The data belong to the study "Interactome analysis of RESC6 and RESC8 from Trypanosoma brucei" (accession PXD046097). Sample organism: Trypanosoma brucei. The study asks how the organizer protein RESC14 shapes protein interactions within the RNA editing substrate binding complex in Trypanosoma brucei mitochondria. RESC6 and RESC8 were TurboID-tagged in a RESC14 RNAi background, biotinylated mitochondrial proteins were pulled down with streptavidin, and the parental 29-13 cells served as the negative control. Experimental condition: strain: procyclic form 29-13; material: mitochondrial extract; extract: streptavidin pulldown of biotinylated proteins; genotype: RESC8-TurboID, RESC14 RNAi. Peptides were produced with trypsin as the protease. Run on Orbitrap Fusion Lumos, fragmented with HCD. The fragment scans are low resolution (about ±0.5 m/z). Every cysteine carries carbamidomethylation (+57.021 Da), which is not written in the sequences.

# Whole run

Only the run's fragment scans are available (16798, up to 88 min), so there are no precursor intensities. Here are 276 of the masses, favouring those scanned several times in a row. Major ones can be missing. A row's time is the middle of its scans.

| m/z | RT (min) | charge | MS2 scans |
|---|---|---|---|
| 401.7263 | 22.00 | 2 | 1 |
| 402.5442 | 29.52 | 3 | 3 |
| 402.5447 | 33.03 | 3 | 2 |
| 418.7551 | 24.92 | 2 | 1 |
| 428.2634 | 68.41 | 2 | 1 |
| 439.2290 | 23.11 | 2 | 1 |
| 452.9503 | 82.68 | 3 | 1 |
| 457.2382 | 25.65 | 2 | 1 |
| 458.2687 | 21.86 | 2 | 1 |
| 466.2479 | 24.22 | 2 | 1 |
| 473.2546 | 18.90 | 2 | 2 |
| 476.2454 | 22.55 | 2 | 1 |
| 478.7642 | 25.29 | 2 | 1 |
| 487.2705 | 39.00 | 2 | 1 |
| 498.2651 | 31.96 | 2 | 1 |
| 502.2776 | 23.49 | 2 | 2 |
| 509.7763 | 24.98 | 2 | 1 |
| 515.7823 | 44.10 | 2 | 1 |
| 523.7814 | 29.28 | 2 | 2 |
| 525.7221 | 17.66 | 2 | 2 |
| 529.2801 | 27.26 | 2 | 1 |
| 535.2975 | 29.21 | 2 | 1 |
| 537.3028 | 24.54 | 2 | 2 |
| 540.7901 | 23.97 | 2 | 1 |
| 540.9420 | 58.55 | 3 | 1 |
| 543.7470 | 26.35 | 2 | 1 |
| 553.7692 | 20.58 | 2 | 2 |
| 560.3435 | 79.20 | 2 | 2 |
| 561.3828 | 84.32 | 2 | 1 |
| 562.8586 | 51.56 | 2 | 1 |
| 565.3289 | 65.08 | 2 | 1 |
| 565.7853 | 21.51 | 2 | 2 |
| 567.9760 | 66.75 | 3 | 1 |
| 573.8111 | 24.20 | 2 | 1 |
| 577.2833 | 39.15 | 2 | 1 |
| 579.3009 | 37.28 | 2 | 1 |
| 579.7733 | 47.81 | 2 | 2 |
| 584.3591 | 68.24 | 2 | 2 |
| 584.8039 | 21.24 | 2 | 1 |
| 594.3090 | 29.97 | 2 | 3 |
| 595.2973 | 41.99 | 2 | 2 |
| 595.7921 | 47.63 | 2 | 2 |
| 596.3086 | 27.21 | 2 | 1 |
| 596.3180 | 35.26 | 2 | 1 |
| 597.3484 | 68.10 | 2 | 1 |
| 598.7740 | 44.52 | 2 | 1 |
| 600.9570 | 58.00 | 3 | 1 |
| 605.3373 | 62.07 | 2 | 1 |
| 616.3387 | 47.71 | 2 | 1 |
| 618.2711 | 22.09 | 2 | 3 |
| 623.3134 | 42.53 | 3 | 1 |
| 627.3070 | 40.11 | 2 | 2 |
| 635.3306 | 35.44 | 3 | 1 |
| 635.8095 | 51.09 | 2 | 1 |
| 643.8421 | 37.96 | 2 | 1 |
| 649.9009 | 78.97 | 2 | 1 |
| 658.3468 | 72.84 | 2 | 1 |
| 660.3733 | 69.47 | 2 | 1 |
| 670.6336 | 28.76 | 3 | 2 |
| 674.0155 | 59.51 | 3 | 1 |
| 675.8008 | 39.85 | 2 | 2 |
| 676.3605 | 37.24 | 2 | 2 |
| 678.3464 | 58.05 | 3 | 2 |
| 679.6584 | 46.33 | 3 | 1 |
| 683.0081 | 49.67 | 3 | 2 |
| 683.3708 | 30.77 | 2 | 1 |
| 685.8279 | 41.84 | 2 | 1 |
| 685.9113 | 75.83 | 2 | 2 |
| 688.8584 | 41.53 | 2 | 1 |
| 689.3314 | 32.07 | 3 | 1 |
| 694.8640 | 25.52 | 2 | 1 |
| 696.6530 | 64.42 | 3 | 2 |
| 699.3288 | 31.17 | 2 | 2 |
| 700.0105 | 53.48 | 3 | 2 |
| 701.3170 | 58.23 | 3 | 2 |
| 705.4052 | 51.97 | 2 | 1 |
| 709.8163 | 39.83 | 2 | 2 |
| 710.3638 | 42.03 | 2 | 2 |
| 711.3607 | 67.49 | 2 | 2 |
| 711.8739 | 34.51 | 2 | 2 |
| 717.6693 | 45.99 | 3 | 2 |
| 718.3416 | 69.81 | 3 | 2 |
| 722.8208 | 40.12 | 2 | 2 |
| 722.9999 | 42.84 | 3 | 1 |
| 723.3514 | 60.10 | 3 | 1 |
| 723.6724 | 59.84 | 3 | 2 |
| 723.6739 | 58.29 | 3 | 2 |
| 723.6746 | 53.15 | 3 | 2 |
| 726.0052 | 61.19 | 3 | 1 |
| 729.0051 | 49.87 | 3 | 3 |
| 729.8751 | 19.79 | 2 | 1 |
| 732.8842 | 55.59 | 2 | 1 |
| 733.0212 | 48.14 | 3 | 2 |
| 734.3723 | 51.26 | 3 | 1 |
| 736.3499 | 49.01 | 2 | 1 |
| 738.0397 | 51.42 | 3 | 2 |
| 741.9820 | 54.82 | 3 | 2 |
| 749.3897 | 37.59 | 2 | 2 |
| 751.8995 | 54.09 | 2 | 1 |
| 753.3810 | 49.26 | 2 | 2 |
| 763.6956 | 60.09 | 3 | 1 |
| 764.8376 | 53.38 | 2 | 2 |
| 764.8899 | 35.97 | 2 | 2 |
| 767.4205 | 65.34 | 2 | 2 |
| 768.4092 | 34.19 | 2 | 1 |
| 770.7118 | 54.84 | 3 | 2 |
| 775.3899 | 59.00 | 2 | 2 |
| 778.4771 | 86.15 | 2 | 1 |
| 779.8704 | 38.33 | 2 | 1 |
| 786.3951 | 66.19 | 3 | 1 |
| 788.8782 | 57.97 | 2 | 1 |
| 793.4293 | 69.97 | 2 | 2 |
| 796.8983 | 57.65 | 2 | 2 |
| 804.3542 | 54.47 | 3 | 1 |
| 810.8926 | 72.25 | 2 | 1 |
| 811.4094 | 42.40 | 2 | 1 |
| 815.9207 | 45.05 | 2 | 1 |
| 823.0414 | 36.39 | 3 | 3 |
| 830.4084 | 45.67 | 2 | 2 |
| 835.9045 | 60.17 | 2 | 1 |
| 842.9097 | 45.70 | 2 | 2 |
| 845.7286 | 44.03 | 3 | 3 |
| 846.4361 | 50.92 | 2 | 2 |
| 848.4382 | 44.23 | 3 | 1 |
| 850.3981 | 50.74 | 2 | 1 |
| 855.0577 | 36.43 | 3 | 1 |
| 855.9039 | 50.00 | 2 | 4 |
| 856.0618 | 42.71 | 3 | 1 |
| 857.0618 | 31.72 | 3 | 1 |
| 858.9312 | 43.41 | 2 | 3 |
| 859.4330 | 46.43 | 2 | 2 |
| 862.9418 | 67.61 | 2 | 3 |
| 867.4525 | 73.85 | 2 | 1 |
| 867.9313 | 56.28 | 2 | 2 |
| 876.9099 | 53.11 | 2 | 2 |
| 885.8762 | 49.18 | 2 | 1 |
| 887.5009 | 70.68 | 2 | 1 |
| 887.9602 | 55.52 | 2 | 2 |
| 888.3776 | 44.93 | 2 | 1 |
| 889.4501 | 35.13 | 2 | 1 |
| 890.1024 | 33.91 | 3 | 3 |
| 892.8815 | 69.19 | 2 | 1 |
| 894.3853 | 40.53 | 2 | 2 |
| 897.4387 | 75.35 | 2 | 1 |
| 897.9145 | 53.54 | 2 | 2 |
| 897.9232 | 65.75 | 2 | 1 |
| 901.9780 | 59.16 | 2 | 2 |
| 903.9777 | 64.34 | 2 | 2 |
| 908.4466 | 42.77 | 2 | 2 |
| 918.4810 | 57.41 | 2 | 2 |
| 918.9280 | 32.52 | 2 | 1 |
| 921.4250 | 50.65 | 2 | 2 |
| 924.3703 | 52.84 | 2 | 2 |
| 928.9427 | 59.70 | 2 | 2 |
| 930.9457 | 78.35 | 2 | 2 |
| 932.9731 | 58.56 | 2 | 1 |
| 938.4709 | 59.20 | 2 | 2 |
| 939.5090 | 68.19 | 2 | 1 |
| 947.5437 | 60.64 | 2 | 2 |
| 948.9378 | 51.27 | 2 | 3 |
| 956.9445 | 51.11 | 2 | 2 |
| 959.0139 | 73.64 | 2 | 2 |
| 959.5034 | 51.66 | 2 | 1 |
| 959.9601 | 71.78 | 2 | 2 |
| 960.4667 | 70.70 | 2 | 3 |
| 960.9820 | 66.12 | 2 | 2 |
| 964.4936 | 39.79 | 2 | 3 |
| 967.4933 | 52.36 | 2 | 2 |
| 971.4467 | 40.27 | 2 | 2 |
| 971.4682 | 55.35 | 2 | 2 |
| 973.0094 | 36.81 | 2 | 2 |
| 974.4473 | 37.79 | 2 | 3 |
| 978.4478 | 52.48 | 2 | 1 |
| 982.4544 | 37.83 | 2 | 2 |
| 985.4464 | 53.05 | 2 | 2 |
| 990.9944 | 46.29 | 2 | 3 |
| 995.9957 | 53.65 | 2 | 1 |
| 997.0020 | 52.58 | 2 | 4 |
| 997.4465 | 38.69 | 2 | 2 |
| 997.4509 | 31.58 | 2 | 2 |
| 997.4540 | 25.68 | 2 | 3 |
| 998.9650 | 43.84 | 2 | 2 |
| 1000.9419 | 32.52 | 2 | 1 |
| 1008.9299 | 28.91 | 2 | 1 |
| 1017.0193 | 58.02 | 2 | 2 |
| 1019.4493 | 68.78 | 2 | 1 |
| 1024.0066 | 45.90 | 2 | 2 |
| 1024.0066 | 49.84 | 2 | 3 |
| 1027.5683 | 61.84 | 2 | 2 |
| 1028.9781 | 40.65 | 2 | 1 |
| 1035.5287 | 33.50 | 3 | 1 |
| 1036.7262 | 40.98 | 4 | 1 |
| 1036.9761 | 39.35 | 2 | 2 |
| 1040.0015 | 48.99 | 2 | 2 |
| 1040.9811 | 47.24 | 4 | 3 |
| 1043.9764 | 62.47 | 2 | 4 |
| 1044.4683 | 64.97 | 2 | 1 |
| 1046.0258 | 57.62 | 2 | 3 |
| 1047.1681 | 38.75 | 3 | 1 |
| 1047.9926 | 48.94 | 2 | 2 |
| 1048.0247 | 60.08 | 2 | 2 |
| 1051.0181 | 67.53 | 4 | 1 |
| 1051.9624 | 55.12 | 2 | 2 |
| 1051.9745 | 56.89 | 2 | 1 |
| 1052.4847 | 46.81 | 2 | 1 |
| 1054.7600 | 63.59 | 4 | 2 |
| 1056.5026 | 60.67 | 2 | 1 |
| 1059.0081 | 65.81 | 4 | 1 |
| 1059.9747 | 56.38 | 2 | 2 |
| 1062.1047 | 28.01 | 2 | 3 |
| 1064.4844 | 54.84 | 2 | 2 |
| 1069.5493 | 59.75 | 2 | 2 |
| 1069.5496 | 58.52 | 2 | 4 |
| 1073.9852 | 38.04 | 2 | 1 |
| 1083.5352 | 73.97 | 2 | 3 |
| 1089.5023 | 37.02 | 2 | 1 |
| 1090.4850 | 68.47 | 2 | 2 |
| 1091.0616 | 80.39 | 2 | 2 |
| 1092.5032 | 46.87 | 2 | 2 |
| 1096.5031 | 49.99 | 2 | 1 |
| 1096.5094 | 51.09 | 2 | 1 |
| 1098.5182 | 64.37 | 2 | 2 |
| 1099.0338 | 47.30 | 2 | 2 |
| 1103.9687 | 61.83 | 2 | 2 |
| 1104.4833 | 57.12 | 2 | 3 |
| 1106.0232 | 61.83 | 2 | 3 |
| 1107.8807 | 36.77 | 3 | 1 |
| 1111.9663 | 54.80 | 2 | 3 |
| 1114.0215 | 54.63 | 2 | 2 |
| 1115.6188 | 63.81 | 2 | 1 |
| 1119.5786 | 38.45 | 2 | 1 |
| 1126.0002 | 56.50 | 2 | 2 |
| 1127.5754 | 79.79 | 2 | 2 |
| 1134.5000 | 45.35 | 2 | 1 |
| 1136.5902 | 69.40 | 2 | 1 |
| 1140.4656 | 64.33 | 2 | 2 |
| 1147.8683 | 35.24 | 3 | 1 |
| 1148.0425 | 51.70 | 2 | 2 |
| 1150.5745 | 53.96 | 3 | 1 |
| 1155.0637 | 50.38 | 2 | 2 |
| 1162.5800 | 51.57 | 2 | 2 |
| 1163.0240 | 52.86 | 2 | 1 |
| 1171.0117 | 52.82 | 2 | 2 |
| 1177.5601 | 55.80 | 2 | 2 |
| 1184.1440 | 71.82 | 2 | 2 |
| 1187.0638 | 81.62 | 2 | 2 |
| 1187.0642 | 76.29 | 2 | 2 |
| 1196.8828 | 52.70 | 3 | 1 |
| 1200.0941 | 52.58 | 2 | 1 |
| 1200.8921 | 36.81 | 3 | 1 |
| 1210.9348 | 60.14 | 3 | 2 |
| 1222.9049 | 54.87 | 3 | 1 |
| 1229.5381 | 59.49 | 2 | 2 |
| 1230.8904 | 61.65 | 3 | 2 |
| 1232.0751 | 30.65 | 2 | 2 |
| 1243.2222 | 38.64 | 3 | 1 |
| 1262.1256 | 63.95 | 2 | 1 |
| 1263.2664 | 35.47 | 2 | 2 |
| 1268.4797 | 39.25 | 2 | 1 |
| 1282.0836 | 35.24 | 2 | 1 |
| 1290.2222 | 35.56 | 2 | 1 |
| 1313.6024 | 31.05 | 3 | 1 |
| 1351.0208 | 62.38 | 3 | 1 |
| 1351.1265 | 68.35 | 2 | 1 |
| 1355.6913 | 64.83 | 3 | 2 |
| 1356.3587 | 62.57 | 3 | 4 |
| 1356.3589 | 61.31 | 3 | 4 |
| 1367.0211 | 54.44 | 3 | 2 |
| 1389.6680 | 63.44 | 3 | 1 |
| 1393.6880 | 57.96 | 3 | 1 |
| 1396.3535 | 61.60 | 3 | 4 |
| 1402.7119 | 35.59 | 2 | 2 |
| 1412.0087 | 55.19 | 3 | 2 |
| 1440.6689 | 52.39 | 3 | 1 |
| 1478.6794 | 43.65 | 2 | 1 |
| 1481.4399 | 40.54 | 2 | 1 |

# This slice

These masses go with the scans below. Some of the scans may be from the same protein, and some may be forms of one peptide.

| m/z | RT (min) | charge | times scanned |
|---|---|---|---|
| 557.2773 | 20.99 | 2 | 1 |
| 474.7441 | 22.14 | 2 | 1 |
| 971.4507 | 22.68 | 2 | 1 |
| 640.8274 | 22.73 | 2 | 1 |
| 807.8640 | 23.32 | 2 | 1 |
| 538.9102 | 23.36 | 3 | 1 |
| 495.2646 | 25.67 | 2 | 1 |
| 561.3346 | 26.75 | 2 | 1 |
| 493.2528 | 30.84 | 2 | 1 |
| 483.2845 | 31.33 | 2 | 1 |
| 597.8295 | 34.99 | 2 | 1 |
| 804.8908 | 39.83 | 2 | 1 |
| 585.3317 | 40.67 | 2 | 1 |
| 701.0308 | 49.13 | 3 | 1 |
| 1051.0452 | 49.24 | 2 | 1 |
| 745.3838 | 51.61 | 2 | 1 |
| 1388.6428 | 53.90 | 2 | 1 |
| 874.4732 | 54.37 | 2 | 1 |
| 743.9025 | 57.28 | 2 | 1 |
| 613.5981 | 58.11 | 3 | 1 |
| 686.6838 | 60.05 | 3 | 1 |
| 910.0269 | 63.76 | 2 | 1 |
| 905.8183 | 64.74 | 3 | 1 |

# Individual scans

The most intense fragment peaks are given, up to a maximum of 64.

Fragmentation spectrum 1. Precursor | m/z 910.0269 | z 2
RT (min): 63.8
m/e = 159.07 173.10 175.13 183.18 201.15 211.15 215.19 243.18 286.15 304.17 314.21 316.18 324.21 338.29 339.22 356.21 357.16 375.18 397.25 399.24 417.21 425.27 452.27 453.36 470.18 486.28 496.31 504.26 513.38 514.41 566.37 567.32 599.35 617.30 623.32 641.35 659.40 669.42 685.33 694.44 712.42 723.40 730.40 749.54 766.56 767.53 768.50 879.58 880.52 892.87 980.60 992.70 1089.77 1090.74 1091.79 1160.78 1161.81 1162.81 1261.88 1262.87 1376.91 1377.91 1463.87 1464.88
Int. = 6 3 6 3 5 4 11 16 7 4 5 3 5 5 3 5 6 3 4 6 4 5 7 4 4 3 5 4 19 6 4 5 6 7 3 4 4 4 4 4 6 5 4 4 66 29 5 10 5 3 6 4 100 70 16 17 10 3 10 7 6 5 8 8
Peptide call: EILSDTAPLLPGVPVAAR
Estimated probability: 99%
Interpreted peaks:
- y1, 175.13
- a2, 215.19
- b2, 243.18
- b3-18, 338.29
- b3, 356.21
- y4-17, 399.24
- b4-18, 425.27
- y5-17, 496.31
- y5, 513.38
- y5 13C, 514.41
- b6-18, 641.35
- b6, 659.40
- y7, 669.42
- b7-18, 712.42
- b7, 730.40
- y8-17, 749.54
- y8, 766.56
- y8 13C, 767.53
- y9, 879.58
- y9 13C, 880.52
- y10, 992.70
- y11, 1089.77
- y11 13C, 1090.74
- y12, 1160.78
- y12 13C, 1161.81
- y13, 1261.88
- y13 13C, 1262.87
- y14, 1376.91
- y14 13C, 1377.91
- y15, 1463.87
- y15 13C, 1464.88

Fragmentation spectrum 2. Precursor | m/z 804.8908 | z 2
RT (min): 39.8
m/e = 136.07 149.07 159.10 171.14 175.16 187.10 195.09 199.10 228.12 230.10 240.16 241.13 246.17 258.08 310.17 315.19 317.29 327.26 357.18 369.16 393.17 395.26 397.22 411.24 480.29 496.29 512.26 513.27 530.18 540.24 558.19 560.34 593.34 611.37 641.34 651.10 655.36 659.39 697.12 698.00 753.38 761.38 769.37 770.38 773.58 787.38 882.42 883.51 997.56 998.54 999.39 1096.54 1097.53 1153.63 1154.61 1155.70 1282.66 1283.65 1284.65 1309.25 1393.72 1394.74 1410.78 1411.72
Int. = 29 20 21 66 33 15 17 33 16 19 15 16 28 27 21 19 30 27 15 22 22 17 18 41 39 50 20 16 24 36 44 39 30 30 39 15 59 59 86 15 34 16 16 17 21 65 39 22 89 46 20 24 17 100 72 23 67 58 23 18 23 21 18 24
Peptide call: VVQEGVDECLYAAR
Estimated probability: 99%
Interpreted peaks:
- immonium Y, 136.07
- a2, 171.14
- y1, 175.16
- b2, 199.10
- y2-18, 228.12
- y2, 246.17
- b3-17, 310.17
- y3, 317.29
- b3, 327.26
- y4, 480.29
- b5-17, 496.29
- b5, 513.27
- y5, 593.34
- y6, 753.38
- y7, 882.42
- y7 13C, 883.51
- y8, 997.56
- y8 13C, 998.54
- y9, 1096.54
- y9 13C, 1097.53
- y10, 1153.63
- y10 13C, 1154.61
- y11, 1282.66
- y11 13C, 1283.65
- y12-17, 1393.72
- y12-17 13C, 1394.74
- y12, 1410.78

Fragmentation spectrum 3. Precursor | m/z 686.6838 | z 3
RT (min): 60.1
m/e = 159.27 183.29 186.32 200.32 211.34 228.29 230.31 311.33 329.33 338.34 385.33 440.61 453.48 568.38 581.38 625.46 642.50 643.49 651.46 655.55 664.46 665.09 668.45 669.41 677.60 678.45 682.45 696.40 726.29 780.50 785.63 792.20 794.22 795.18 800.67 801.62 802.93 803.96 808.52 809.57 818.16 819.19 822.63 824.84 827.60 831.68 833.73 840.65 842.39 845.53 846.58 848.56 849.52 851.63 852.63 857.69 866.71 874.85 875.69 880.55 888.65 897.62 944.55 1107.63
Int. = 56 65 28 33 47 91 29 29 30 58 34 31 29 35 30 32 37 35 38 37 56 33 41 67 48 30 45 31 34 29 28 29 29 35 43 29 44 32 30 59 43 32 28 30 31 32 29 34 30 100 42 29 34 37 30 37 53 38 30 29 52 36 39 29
Peptide call: LANATPAGLAAYVYTQDYR
Estimated probability: 99%
Interpreted peaks:
- y2, 338.34
- y3 or b5-18, 453.48
- b6, 568.38
- y4, 581.38
- y10(2+), 625.46
- y5, 682.45
- b8, 696.40
- y14-18(2+), 785.63
- b9, 809.57
- y6, 845.53
- y6 13C, 846.58
- y16(2+) or b10, 880.55
- y7, 944.55
- y8, 1107.63

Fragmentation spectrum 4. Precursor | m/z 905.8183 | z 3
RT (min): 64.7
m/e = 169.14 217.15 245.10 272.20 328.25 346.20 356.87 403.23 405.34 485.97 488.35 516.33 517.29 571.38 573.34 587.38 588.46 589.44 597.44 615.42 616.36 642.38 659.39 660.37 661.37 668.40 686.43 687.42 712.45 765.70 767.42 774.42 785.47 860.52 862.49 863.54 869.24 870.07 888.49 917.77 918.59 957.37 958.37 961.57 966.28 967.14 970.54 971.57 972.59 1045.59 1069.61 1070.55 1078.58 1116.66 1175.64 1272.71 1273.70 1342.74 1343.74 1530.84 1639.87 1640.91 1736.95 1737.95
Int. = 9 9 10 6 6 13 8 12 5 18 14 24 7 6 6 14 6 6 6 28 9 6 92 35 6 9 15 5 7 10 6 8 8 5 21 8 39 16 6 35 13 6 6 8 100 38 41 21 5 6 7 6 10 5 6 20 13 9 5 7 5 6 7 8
Peptide call: AVPFTGIVPPPPSIGTDVPVDPHSYR
Estimated probability: 99%
Interpreted peaks:
- y8(2+) or y13(3+), 485.97
- a5, 488.35
- b5, 516.33
- b5 13C, 517.29
- b6, 573.34
- b12(2+), 587.38
- y5-17, 642.38
- y5, 659.39
- y5 13C, 660.37
- b7-18, 668.40
- b7, 686.43
- b8-18, 767.42
- y6, 774.42
- b8, 785.47
- y16(2+), 869.24
- y17(2+), 917.77
- b10-18, 961.57
- y18(2+), 966.28
- y8, 970.54
- y9, 1069.61
- y9 13C, 1070.55
- y12, 1342.74
- y12 13C, 1343.74
- y15, 1639.87
- y15 13C, 1640.91
- y16, 1736.95
- y16 13C, 1737.95

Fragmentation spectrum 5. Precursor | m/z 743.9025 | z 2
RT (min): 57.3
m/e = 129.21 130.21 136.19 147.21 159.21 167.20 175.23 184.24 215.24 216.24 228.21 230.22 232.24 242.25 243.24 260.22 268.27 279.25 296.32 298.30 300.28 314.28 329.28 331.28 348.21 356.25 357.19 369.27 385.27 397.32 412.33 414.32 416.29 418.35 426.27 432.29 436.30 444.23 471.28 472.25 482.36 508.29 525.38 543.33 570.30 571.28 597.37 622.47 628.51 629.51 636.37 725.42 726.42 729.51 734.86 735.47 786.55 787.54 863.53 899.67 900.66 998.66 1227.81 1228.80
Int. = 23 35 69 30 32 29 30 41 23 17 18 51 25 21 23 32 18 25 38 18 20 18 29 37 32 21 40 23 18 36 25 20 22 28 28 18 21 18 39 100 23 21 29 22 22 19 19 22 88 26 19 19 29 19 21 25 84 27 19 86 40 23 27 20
Peptide call: QMNDVLGTPLSALK
Estimated probability: 99%
Interpreted peaks:
- y1-18, 129.21
- y1-17, 130.21
- y1, 147.21
- a2, 232.24
- y2-18 or b2-18, 242.25
- b2-17 or y2-17, 243.24
- b2 or y2, 260.22
- y3-17, 314.28
- y3, 331.28
- b3-18, 356.25
- b3-17, 357.19
- y4, 418.35
- b4-18, 471.28
- b4-17, 472.25
- b5-18, 570.30
- y6, 628.51
- y6 13C, 629.51
- y7, 729.51
- parent-18(2+), 734.86
- y8, 786.55
- y8 13C, 787.54
- y9, 899.67
- y9 13C, 900.66
- y10, 998.66
- y12, 1227.81
- y12 13C, 1228.80

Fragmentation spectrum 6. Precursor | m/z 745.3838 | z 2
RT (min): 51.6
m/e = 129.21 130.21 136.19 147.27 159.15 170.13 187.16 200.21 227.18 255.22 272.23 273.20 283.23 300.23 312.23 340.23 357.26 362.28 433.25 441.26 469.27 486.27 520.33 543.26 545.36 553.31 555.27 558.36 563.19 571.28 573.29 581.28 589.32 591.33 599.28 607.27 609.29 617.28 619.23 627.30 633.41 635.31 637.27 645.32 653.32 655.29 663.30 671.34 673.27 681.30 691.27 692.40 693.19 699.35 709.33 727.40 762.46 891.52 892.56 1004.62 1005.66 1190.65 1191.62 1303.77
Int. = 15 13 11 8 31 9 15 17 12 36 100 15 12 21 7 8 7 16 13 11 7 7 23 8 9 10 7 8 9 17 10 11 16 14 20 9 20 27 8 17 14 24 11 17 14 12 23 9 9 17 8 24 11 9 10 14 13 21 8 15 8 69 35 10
Peptide call: WIGEIEELSASQK
Estimated probability: 99%
Interpreted peaks:
- y1, 147.27
- a2, 272.23
- b2, 300.23
- b3-17, 340.23
- b3, 357.26
- y3, 362.28
- y4, 433.25
- b4-17, 469.27
- b4, 486.27
- y5, 520.33
- y10-18(2+), 558.36
- a5, 571.28
- b5-18, 581.28
- b5, 599.28
- y6, 633.41
- y7, 762.46
- y8, 891.52
- y8 13C, 892.56
- y9, 1004.62
- y9 13C, 1005.66
- y11, 1190.65
- y11 13C, 1191.62
- y12, 1303.77

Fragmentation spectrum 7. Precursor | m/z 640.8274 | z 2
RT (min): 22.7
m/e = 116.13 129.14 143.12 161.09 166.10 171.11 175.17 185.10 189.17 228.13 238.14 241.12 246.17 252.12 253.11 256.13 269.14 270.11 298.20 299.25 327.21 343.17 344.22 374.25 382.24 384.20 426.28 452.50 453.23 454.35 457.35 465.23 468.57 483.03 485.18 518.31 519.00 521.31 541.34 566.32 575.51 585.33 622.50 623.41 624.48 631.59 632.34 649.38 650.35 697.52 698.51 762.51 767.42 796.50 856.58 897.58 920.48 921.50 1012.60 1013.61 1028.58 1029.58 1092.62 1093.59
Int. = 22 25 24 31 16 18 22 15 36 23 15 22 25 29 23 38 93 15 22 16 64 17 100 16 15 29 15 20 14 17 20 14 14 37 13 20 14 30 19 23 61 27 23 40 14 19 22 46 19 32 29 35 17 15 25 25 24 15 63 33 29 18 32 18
Peptide call: MHDTVGVSHAVK
Estimated probability: 99%
Interpreted peaks:
- y1-18, 129.14
- y2-18, 228.13
- a2, 241.12
- y2, 246.17
- b2, 269.14
- b3, 384.20
- y4, 454.35
- b9(2+), 483.03
- b4, 485.18
- y5, 541.34
- b5-18, 566.32
- y11(2+), 575.51
- y6-17 or b6-18, 623.41
- y7, 697.52
- y8, 796.50
- y9, 897.58
- y10, 1012.60
- y10 13C, 1013.61

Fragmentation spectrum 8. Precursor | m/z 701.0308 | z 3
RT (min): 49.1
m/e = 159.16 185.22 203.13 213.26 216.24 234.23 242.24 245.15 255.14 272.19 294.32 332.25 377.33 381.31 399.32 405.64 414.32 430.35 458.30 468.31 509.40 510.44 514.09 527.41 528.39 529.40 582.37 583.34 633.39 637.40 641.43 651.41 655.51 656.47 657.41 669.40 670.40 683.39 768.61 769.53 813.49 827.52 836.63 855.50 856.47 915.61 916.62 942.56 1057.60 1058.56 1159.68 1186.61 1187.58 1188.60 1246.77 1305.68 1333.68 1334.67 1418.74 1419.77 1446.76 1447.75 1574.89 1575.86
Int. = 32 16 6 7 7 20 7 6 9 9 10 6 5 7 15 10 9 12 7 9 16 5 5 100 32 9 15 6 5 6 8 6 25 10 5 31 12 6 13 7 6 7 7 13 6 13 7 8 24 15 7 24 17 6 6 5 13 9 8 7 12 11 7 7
Peptide call: DRPVNSWSDEFLKPPVSK
Estimated probability: 99%
Interpreted peaks:
- immonium W, 159.16
- b3(2+), 185.22
- y2-18, 216.24
- y2, 234.23
- b2-17, 255.14
- b2, 272.19
- y4, 430.35
- y8(2+), 458.30
- b4, 468.31
- y5-18, 509.40
- y5, 527.41
- y5 13C, 528.39
- b5, 582.37
- b5 13C, 583.34
- y6-18, 637.40
- a6, 641.43
- b6-18, 651.41
- y6, 655.51
- y6 13C, 656.47
- b6, 669.40
- b6 13C, 670.40
- y7, 768.61
- y7 13C, 769.53
- b14(2+), 836.63
- b7, 855.50
- b7 13C, 856.47
- y8, 915.61
- y8 13C, 916.62
- b8, 942.56
- b9, 1057.60
- b9 13C, 1058.56
- y10, 1159.68
- b10, 1186.61
- b10 13C, 1187.58
- y11, 1246.77
- b11, 1333.68
- b11 13C, 1334.67
- b12, 1446.76
- b12 13C, 1447.75
- b13, 1574.89
- b13 13C, 1575.86

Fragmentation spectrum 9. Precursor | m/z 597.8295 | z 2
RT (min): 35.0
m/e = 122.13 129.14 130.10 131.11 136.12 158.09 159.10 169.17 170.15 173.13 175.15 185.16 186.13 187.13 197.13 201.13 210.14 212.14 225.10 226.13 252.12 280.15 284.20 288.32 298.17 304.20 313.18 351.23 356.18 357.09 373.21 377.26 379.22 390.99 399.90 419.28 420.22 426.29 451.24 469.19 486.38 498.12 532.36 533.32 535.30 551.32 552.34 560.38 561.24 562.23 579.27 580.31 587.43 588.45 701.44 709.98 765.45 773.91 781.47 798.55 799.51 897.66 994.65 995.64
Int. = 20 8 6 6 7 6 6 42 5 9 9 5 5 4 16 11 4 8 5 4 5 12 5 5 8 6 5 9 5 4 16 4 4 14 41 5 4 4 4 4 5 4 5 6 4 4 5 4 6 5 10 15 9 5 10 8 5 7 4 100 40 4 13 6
Peptide call: EAPVPNTLPTR
Estimated probability: 99%
Interpreted peaks:
- y1-17, 158.09
- a2, 173.13
- y1, 175.15
- b2, 201.13
- b3-18, 280.15
- b3, 298.17
- y6(2+), 351.23
- y3-17, 356.18
- y3, 373.21
- b4-18, 379.22
- y7-18(2+), 390.99
- y7(2+), 399.90
- y4, 486.38
- y10(2+), 533.32
- a6, 580.31
- y5, 587.43
- y6, 701.44
- y7-17, 781.47
- y7, 798.55
- y7 13C, 799.51
- y8, 897.66
- y9, 994.65
- y9 13C, 995.64

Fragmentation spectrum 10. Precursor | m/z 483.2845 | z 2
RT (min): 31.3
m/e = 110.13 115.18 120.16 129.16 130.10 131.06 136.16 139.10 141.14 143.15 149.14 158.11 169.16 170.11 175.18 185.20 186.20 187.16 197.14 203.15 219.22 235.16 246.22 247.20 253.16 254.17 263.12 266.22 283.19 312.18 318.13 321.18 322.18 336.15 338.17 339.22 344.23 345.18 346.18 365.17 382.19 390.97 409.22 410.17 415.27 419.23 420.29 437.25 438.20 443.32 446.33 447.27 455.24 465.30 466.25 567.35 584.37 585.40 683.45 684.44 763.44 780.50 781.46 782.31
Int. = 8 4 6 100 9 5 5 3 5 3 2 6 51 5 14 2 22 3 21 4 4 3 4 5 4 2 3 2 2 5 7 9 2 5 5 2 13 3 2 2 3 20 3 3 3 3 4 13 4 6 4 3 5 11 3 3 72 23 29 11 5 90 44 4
Peptide call: GKPVFVYR
Estimated probability: 99%
Interpreted peaks:
- immonium F, 120.16
- immonium Y, 136.16
- b2-17, 169.16
- y1, 175.18
- b2, 186.20
- b3-17, 266.22
- b3, 283.19
- y2-17, 321.18
- y2, 338.17
- b4-17, 365.17
- y6(2+), 390.97
- y3-17, 420.29
- y3, 437.25
- y3 13C, 438.20
- y4-17, 567.35
- y4, 584.37
- y4 13C, 585.40
- y5, 683.45
- y5 13C, 684.44
- y6, 780.50
- y6 13C, 781.46

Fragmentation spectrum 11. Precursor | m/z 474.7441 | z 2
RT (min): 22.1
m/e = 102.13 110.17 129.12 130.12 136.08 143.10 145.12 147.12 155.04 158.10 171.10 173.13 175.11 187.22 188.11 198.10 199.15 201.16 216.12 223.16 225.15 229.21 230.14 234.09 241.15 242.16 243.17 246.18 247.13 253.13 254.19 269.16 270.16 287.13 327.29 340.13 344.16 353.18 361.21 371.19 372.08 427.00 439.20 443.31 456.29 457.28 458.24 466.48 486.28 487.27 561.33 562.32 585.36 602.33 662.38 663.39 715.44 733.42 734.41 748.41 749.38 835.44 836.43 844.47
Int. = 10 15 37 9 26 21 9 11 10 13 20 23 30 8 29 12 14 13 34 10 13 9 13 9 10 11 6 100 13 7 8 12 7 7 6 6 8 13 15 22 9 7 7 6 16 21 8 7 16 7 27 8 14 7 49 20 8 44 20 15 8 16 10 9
Peptide call: NTATSIDAR
Estimated probability: 99%
Interpreted peaks:
- y1-17, 158.10
- y1, 175.11
- a2, 188.11
- b2-18, 198.10
- b2-17, 199.15
- b2, 216.12
- y2, 246.18
- b3-18, 269.16
- b3, 287.13
- y3-17, 344.16
- y3, 361.21
- b4-17, 371.19
- y4-18, 456.29
- y4-17 or b5-18, 457.28
- y5, 561.33
- y5 13C, 562.32
- y6, 662.38
- y6 13C, 663.39
- y7-18, 715.44
- y7, 733.42
- y7 13C, 734.41

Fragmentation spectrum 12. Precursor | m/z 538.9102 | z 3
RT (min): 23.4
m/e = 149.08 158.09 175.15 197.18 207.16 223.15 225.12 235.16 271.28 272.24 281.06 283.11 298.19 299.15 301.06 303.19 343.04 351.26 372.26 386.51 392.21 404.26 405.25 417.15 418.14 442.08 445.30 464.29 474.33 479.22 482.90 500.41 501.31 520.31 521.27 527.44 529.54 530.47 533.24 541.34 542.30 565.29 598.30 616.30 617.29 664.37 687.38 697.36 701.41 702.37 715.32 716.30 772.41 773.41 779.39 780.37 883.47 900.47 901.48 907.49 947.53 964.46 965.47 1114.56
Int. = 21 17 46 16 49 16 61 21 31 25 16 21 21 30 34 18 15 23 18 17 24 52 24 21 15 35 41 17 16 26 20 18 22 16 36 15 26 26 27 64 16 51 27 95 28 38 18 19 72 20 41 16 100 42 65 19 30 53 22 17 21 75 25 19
Peptide call: HSFEDVQACHTQR
Estimated probability: 99%
Interpreted peaks:
- y1, 175.15
- a2, 197.18
- b2-18, 207.16
- b2, 225.12
- y4(2+), 271.28
- y7(3+), 301.06
- y2, 303.19
- y5(2+), 351.26
- b3, 372.26
- y3, 404.26
- y11(3+), 464.29
- y8(2+), 500.41
- b4, 501.31
- parent-18(3+), 533.24
- y4, 541.34
- y4 13C, 542.30
- b5-18, 598.30
- b5, 616.30
- b5 13C, 617.29
- b6-18, 697.36
- y5, 701.41
- y5 13C, 702.37
- b6, 715.32
- b6 13C, 716.30
- y6, 772.41
- y6 13C, 773.41
- y7, 900.47
- y7 13C, 901.48
- y9, 1114.56

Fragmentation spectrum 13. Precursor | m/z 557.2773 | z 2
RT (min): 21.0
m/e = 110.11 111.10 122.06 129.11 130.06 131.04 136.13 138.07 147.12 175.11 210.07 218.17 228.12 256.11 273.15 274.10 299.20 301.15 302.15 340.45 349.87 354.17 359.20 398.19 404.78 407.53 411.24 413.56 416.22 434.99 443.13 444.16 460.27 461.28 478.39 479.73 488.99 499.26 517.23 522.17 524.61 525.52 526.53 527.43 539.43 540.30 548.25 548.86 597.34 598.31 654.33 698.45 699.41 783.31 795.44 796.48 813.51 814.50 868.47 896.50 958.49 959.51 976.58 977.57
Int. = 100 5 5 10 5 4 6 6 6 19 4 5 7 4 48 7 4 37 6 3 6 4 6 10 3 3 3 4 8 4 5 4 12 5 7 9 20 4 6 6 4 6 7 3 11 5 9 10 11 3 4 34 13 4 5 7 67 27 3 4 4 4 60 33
Peptide call: HYDTHTAIR
Estimated probability: 99%
Interpreted peaks:
- immonium Y, 136.13
- y1, 175.11
- a2, 273.15
- y5(2+), 299.20
- b2, 301.15
- y6(2+), 349.87
- y3, 359.20
- b3-18, 398.19
- b3, 416.22
- y4, 460.27
- y4 13C, 461.28
- y8-18(2+), 479.73
- y8(2+), 488.99
- b4-18, 499.26
- b4, 517.23
- parent-18(2+), 548.25
- y5, 597.34
- y5 13C, 598.31
- b5, 654.33
- y6, 698.45
- y6 13C, 699.41
- y7-18, 795.44
- y7-17, 796.48
- y7, 813.51
- y7 13C, 814.50
- y8-18, 958.49
- y8-17, 959.51
- y8, 976.58
- y8 13C, 977.57

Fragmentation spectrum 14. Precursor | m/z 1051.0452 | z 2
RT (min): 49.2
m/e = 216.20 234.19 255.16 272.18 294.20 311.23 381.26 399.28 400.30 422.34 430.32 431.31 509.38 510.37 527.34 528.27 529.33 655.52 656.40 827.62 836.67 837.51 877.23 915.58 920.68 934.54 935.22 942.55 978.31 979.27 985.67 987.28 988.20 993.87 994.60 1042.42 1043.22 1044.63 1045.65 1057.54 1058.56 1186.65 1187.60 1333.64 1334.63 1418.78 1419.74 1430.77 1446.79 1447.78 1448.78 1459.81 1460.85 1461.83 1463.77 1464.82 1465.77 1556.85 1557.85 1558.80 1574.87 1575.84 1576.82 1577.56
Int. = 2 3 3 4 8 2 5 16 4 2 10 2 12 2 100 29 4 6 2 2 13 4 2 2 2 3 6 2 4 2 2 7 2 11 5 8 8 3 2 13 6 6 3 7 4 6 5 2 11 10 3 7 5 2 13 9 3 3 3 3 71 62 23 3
The same neutral mass as scan 8, at another charge and at about the same time. The peaks in common include that scan's b12, b13, b14(2+), y2, y4, y5, y6 and y8.
Peptide call: DRPVNSWSDEFLKPPVSK
Estimated probability: 99%
Interpreted peaks:
- y2-18, 216.20
- y2, 234.19
- b2-17, 255.16
- b2, 272.18
- y4, 430.32
- y4 13C, 431.31
- y5-18, 509.38
- y5, 527.34
- y5 13C, 528.27
- y6, 655.52
- y6 13C, 656.40
- b14(2+), 836.67
- y8, 915.58
- b16(2+), 934.54
- b8, 942.55
- y17(2+), 993.87
- parent-18(2+), 1042.42
- y9, 1044.63
- b9, 1057.54
- b9 13C, 1058.56
- b10, 1186.65
- b10 13C, 1187.60
- b11, 1333.64
- b11 13C, 1334.63
- a12, 1418.78
- b12, 1446.79
- b12 13C, 1447.78
- b13-18, 1556.85
- b13-17, 1557.85
- b13-17 13C, 1558.80
- b13, 1574.87
- b13 13C, 1575.84

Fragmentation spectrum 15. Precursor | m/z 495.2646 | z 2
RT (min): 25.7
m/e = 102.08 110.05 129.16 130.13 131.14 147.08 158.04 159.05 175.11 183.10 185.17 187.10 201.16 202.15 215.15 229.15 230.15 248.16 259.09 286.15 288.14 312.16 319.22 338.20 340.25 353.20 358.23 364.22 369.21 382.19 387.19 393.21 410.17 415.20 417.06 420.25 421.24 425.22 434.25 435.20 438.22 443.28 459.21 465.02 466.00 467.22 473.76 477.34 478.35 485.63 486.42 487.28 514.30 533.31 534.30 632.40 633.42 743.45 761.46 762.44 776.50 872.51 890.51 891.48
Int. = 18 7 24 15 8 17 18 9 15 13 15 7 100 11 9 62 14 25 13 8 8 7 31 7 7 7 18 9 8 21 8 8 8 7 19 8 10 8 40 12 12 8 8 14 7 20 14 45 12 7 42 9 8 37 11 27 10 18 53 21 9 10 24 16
Peptide call: VEEVVDATK
Estimated probability: 99%
Interpreted peaks:
- y1-18, 129.16
- y1, 147.08
- a2, 201.16
- b2, 229.15
- y2, 248.16
- y3, 319.22
- b3-18, 340.25
- b3, 358.23
- y4, 434.25
- y4 13C, 435.20
- parent-18(2+), 486.42
- y5, 533.31
- y5 13C, 534.30
- y6, 632.40
- y6 13C, 633.42
- y7-18, 743.45
- y7, 761.46
- y7 13C, 762.44
- y8-18, 872.51
- y8, 890.51
- y8 13C, 891.48

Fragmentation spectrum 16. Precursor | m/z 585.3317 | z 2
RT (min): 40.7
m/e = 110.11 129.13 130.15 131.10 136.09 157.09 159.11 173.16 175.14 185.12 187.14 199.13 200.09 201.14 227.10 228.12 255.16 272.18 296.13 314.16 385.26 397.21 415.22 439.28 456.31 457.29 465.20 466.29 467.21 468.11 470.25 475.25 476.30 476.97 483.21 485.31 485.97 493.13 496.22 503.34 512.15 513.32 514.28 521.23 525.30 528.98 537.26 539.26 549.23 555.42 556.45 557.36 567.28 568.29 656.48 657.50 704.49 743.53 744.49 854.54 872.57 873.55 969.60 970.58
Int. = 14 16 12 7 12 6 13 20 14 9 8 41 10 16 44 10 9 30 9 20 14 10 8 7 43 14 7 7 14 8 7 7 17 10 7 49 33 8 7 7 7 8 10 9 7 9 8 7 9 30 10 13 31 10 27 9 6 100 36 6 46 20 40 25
Peptide call: LSPESTVAIPR
Estimated probability: 99%
Interpreted peaks:
- y1-18, 157.09
- a2, 173.16
- y1, 175.14
- b2, 201.14
- y2-17, 255.16
- y2, 272.18
- y3, 385.26
- y4-17, 439.28
- y4, 456.31
- y4 13C, 457.29
- y9(2+), 485.31
- b5-18, 496.22
- b5, 514.28
- y10(2+), 528.98
- y5, 555.42
- y5 13C, 556.45
- y6, 656.48
- y6 13C, 657.50
- y7, 743.53
- y7 13C, 744.49
- y8-18, 854.54
- y8, 872.57
- y8 13C, 873.55
- y9, 969.60
- y9 13C, 970.58

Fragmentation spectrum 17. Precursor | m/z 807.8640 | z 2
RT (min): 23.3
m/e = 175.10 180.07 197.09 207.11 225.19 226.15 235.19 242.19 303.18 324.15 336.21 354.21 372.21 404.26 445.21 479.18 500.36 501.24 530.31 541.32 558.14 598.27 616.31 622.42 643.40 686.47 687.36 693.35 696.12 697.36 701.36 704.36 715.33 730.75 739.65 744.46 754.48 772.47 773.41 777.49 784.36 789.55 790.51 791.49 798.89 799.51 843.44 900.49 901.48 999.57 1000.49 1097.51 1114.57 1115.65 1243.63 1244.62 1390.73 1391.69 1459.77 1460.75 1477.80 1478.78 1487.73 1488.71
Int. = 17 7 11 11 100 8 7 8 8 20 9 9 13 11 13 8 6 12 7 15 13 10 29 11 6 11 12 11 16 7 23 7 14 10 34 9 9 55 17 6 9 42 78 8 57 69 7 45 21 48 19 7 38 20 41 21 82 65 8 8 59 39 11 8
Same neutral mass as scan 12, at another charge and at about the same time. Recurring here: scan 12's y2, y3, y4, y5, y6, y7, y8(2+) and y9.
Peptide call: HSFEDVQACHTQR
Estimated probability: 99%
Interpreted peaks:
- y1, 175.10
- a2, 197.09
- b2-18, 207.11
- b2, 225.19
- y2, 303.18
- b3-18, 354.21
- b3, 372.21
- y3, 404.26
- y8(2+), 500.36
- b4, 501.24
- y4, 541.32
- y9(2+), 558.14
- b5-18, 598.27
- b5, 616.31
- y10(2+), 622.42
- y11(2+), 696.12
- y5, 701.36
- b6, 715.33
- y12(2+), 739.65
- y6-18, 754.48
- y6, 772.47
- y6 13C, 773.41
- parent-18(2+), 798.89
- b7, 843.44
- y7, 900.49
- y7 13C, 901.48
- y8, 999.57
- y8 13C, 1000.49
- y9-17, 1097.51
- y9, 1114.57
- y9 13C, 1115.65
- y10, 1243.63
- y10 13C, 1244.62
- y11, 1390.73
- y11 13C, 1391.69
- y12-18, 1459.77
- y12-18 13C, 1460.75
- y12, 1477.80
- y12 13C, 1478.78

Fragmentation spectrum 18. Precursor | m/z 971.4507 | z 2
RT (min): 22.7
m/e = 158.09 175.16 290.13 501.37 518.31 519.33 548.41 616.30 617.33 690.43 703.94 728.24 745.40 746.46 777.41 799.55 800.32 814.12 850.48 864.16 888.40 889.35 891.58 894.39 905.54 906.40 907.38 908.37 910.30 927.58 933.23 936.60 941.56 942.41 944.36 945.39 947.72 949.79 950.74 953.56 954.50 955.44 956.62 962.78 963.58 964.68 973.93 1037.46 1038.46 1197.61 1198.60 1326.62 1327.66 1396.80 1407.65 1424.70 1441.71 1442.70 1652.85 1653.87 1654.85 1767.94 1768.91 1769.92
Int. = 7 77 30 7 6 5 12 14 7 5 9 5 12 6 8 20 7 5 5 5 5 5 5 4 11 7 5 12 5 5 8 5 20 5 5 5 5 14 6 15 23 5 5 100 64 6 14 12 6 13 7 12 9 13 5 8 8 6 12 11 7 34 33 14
Peptide call: KSERDEYEQSATVEDR
Estimated probability: 99%
Interpreted peaks:
- y1-17, 158.09
- y1, 175.16
- y2, 290.13
- y4, 518.31
- b5, 616.30
- b5 13C, 617.33
- y6, 690.43
- b12-18(2+), 703.94
- b6-17, 728.24
- b6, 745.40
- b6 13C, 746.46
- y7, 777.41
- y13(2+), 799.55
- y14(2+), 864.16
- y8-17, 888.40
- y8, 905.54
- y8 13C, 906.40
- b7, 908.37
- parent-18(2+), 962.78
- b8, 1037.46
- b8 13C, 1038.46
- y10, 1197.61
- y10 13C, 1198.60
- y11, 1326.62
- y11 13C, 1327.66
- b12-17, 1407.65
- b12, 1424.70
- y12, 1441.71
- y12 13C, 1442.70
- b14, 1652.85
- b14 13C, 1653.87
- b15, 1767.94
- b15 13C, 1768.91

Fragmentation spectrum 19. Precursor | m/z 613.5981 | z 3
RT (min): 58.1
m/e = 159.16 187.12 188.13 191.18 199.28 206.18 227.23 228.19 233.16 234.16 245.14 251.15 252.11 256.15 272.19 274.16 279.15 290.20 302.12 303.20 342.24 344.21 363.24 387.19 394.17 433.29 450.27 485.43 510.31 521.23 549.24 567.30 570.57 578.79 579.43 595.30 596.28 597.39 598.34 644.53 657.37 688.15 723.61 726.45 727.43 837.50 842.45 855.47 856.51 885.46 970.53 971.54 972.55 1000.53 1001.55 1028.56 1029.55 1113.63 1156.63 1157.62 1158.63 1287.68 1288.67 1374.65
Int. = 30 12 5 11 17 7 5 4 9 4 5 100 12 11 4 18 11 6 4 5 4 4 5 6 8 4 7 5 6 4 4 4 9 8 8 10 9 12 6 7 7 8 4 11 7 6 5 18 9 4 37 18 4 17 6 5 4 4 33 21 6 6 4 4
Peptide call: DYDASMWDEEFFRK
Estimated probability: 99%
Interpreted peaks:
- immonium W, 159.16
- b4(2+), 233.16
- a2, 251.15
- b2, 279.15
- y2, 303.20
- b3, 394.17
- y3-17, 433.29
- y3, 450.27
- y8(2+), 578.79
- y4, 597.39
- y4 13C, 598.34
- y9(2+), 644.53
- y10(2+), 688.15
- y11(2+), 723.61
- y5, 726.45
- y6-18, 837.50
- y6, 855.47
- y6 13C, 856.51
- y7, 970.53
- y7 13C, 971.54
- y8, 1156.63
- y8 13C, 1157.62
- y9, 1287.68
- y9 13C, 1288.67
- y10, 1374.65

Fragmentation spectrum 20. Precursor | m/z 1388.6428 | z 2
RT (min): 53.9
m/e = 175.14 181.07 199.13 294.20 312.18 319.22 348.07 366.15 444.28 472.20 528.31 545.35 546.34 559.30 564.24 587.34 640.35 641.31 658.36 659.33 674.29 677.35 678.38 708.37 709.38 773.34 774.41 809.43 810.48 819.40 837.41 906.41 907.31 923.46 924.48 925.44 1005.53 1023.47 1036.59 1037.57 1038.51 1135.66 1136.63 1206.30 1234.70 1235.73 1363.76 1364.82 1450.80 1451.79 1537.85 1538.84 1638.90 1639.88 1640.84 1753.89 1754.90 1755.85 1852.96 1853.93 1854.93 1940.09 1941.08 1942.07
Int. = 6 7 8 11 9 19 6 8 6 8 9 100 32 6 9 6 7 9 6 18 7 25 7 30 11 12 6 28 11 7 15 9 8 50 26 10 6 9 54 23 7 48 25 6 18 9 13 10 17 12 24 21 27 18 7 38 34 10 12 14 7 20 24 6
Peptide call: YSDPTLCSVDTSSEVVLNTYPEGSR
Estimated probability: 99%
Interpreted peaks:
- y1, 175.14
- y3, 319.22
- b3-18, 348.07
- b3, 366.15
- y5-17, 528.31
- y5, 545.35
- y5 13C, 546.34
- b5, 564.24
- b6-18, 659.33
- b6, 677.35
- b6 13C, 678.38
- y6, 708.37
- y6 13C, 709.38
- y7, 809.43
- y7 13C, 810.48
- b7-18, 819.40
- b7, 837.41
- b8-18, 906.41
- y8, 923.46
- b8, 924.48
- b8 13C, 925.44
- b9-18, 1005.53
- b9, 1023.47
- y9, 1036.59
- y9 13C, 1037.57
- y10, 1135.66
- y10 13C, 1136.63
- y22(2+), 1206.30
- y11, 1234.70
- y11 13C, 1235.73
- y12, 1363.76
- y12 13C, 1364.82
- y13, 1450.80
- y13 13C, 1451.79
- y14, 1537.85
- y14 13C, 1538.84
- y15, 1638.90
- y15 13C, 1639.88
- y16, 1753.89
- y16 13C, 1754.90
- y17, 1852.96
- b17, 1853.93
- b17 13C, 1854.93
- y18, 1940.09
- y18 13C, 1941.08

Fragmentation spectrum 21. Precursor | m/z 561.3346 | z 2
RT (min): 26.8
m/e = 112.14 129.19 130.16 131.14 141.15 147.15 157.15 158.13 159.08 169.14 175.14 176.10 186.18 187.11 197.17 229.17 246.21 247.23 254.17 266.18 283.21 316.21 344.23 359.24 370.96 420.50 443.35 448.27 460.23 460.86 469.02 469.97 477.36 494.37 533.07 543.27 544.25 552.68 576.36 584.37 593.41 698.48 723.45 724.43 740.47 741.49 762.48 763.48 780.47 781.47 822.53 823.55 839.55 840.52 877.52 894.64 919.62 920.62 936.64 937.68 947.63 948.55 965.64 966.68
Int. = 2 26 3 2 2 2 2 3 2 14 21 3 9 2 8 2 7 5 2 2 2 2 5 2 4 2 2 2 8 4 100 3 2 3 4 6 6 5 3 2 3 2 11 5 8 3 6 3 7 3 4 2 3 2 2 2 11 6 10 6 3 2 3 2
Relative to scan 10, this peptide measures about 156.10 Da heavier. Recurring here: scan 10's b2 and y1. Moved by the same mass: that scan's y2 to 494.37 (y3 here), y3 to 593.41 (y4 here), y4 to 740.47 (y5 here), y5 to 839.55 (y6 here), y6 to 936.64 (y7 here).
Peptide call: GKPVFVYRR
Estimated probability: 99%
Interpreted peaks:
- y1-18, 157.15
- b2-17, 169.14
- y1, 175.14
- b2, 186.18
- b3-17, 266.18
- y7(2+), 469.02
- y3-17, 477.36
- y3, 494.37
- y4-17, 576.36
- y4, 593.41
- y5-17, 723.45
- y5-17 13C, 724.43
- y5, 740.47
- y5 13C, 741.49
- y6-17, 822.53
- y6-17 13C, 823.55
- y6, 839.55
- y6 13C, 840.52
- y7-17 or a8, 919.62
- y7, 936.64
- y7 13C, 937.68
- b8, 947.63
- b8 13C, 948.55

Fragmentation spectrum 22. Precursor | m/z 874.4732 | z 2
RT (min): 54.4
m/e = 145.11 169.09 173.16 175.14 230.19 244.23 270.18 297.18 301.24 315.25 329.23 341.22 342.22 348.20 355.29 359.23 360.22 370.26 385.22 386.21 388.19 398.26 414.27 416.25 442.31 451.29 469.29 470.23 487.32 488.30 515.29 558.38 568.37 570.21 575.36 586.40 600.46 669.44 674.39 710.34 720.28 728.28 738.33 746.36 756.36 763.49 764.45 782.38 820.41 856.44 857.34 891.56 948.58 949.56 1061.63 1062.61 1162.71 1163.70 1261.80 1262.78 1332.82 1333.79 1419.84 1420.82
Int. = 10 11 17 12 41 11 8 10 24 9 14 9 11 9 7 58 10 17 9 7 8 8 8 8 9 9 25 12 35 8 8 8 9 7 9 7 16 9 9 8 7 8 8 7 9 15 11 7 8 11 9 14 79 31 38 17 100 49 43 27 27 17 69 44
Peptide call: TAGVSAVTLGQYLQPSR
Estimated probability: 99%
Interpreted peaks:
- a2, 145.11
- b2, 173.16
- y1, 175.14
- b3, 230.19
- y2-18, 244.23
- a4, 301.24
- b4, 329.23
- y3-18, 341.22
- y3-17, 342.22
- y3, 359.23
- y3 13C, 360.22
- a5, 388.19
- b5-18, 398.26
- b5, 416.25
- b6-18 or y4-18, 469.29
- y4 or b6, 487.32
- a7, 558.38
- b7-18, 568.37
- b7, 586.40
- y5, 600.46
- b8-18, 669.44
- y6-17, 746.36
- y6, 763.49
- b9-18, 782.38
- y7, 891.56
- y8, 948.58
- y8 13C, 949.56
- y9, 1061.63
- y9 13C, 1062.61
- y10, 1162.71
- y10 13C, 1163.70
- y11, 1261.80
- y11 13C, 1262.78
- y12, 1332.82
- y12 13C, 1333.79
- y13, 1419.84
- y13 13C, 1420.82

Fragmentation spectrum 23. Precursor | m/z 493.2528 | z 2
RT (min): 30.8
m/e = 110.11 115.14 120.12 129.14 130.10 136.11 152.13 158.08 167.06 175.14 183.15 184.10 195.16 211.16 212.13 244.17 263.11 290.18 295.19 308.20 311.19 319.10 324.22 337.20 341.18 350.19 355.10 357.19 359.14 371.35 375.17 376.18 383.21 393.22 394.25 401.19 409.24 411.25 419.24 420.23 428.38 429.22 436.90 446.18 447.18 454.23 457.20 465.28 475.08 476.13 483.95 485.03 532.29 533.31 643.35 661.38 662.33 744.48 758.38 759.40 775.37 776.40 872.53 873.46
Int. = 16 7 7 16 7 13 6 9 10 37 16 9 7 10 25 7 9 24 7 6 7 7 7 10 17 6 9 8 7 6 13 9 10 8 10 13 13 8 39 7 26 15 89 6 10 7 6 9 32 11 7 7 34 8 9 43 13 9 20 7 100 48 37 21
Peptide call: LPNELEDR
Estimated probability: 99%
Interpreted peaks:
- y1-17, 158.08
- y1, 175.14
- a2, 183.15
- b2, 211.16
- y2, 290.18
- b3-17, 308.20
- y3-18, 401.19
- y3, 419.24
- y3 13C, 420.23
- y7(2+), 436.90
- b4, 454.23
- y4, 532.29
- y4 13C, 533.31
- y5-18, 643.35
- y5, 661.38
- y5 13C, 662.33
- y6-17, 758.38
- y6-17 13C, 759.40
- y6, 775.37
- y6 13C, 776.40
- y7, 872.53
- y7 13C, 873.46

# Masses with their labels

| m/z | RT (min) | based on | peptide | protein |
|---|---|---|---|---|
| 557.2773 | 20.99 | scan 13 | HYDTHTAIR | Uncharacterized protein (Q381W5) |
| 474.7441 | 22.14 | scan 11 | NTATSIDAR | Mitochondrial SSU ribosomal protein (Q386Q7) |
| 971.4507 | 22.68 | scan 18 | KSERDEYEQSATVEDR | Uncharacterized protein (Q381W5) |
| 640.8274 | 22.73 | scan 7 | MHDTVGVSHAVK | Uncharacterized protein (Q381W5) |
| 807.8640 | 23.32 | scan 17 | HSFEDVQACHTQR | Mitochondrial SSU ribosomal protein (Q386Q7) |
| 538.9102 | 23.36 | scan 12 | HSFEDVQACHTQR | Mitochondrial SSU ribosomal protein (Q386Q7) |
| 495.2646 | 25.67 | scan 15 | VEEVVDATK | Uncharacterized protein (Q381W5) |
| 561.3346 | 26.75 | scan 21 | GKPVFVYRR | Reiske iron-sulfur protein, mitochondrial (Q38D40) |
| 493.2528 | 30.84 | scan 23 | LPNELEDR | Reiske iron-sulfur protein, mitochondrial (Q38D40) |
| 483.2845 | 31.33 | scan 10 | GKPVFVYR | Reiske iron-sulfur protein, mitochondrial (Q38D40) |
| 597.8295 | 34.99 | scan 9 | EAPVPNTLPTR | Uncharacterized protein (Q381W5) |
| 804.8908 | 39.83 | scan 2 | VVQEGVDECLYAAR | Aldehyde dehydrogenase, putative (Q38AY7) |
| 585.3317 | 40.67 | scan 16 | LSPESTVAIPR | Tb07.27E10.570 |
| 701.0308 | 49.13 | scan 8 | DRPVNSWSDEFLKPPVSK | Reiske iron-sulfur protein, mitochondrial (Q38D40) |
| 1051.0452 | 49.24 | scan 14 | DRPVNSWSDEFLKPPVSK | Reiske iron-sulfur protein, mitochondrial (Q38D40) |
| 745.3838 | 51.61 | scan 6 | WIGEIEELSASQK | Tb07.27E10.570 |
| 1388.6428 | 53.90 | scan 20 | YSDPTLCSVDTSSEVVLNTYPEGSR | Reiske iron-sulfur protein, mitochondrial (Q38D40) |
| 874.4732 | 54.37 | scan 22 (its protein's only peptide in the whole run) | TAGVSAVTLGQYLQPSR | Tb10.61.1530 (rests on one peptide) |
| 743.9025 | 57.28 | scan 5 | QMNDVLGTPLSALK | Reiske iron-sulfur protein, mitochondrial (Q38D40) |
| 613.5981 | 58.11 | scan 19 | DYDASMWDEEFFRK | Reiske iron-sulfur protein, mitochondrial (Q38D40) |
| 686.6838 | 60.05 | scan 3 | LANATPAGLAAYVYTQDYR | Aldehyde dehydrogenase, putative (Q38AY7) |
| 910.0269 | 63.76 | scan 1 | EILSDTAPLLPGVPVAAR | Tb07.27E10.570 |
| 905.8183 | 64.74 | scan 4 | AVPFTGIVPPPPSIGTDVPVDPHSYR | Tb08.5H5.370 |

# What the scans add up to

- Scans 1, 6 and 16: 3 peptides of Uncharacterized protein (Tb07.27E10.570, Q57ZG1). These scans cover residues 779-796, 1238-1250 and 1956-1966 of its 2068 residues.
- Scans 2 and 3: 2 peptides of Aldehyde dehydrogenase, putative (Tb10.70.0630, Q38AY7). These scans cover residues 180-193 and 486-504 of its 563 residues.
- Scans 5, 8, 10, 14, 19, 20, 21 and 23: 7 peptides of Reiske iron-sulfur protein, mitochondrial (Tb09.211.4700, Q38D40). These scans cover residues 35-52, 64-88, 102-115, 122-129, 191-199 and 203-216 of its 297 residues.
- Scans 7, 9, 13, 15 and 18: 5 peptides of Uncharacterized protein (Tb11.01.6320, Q381W5). These scans cover residues 76-86, 123-131, 300-315, 383-394 and 454-462 of its 547 residues.
- Scans 11, 12 and 17: 2 peptides of Mitochondrial SSU ribosomal protein (Tb11.02.0130, Q386Q7). These scans cover residues 481-489 and 567-579 of its 747 residues.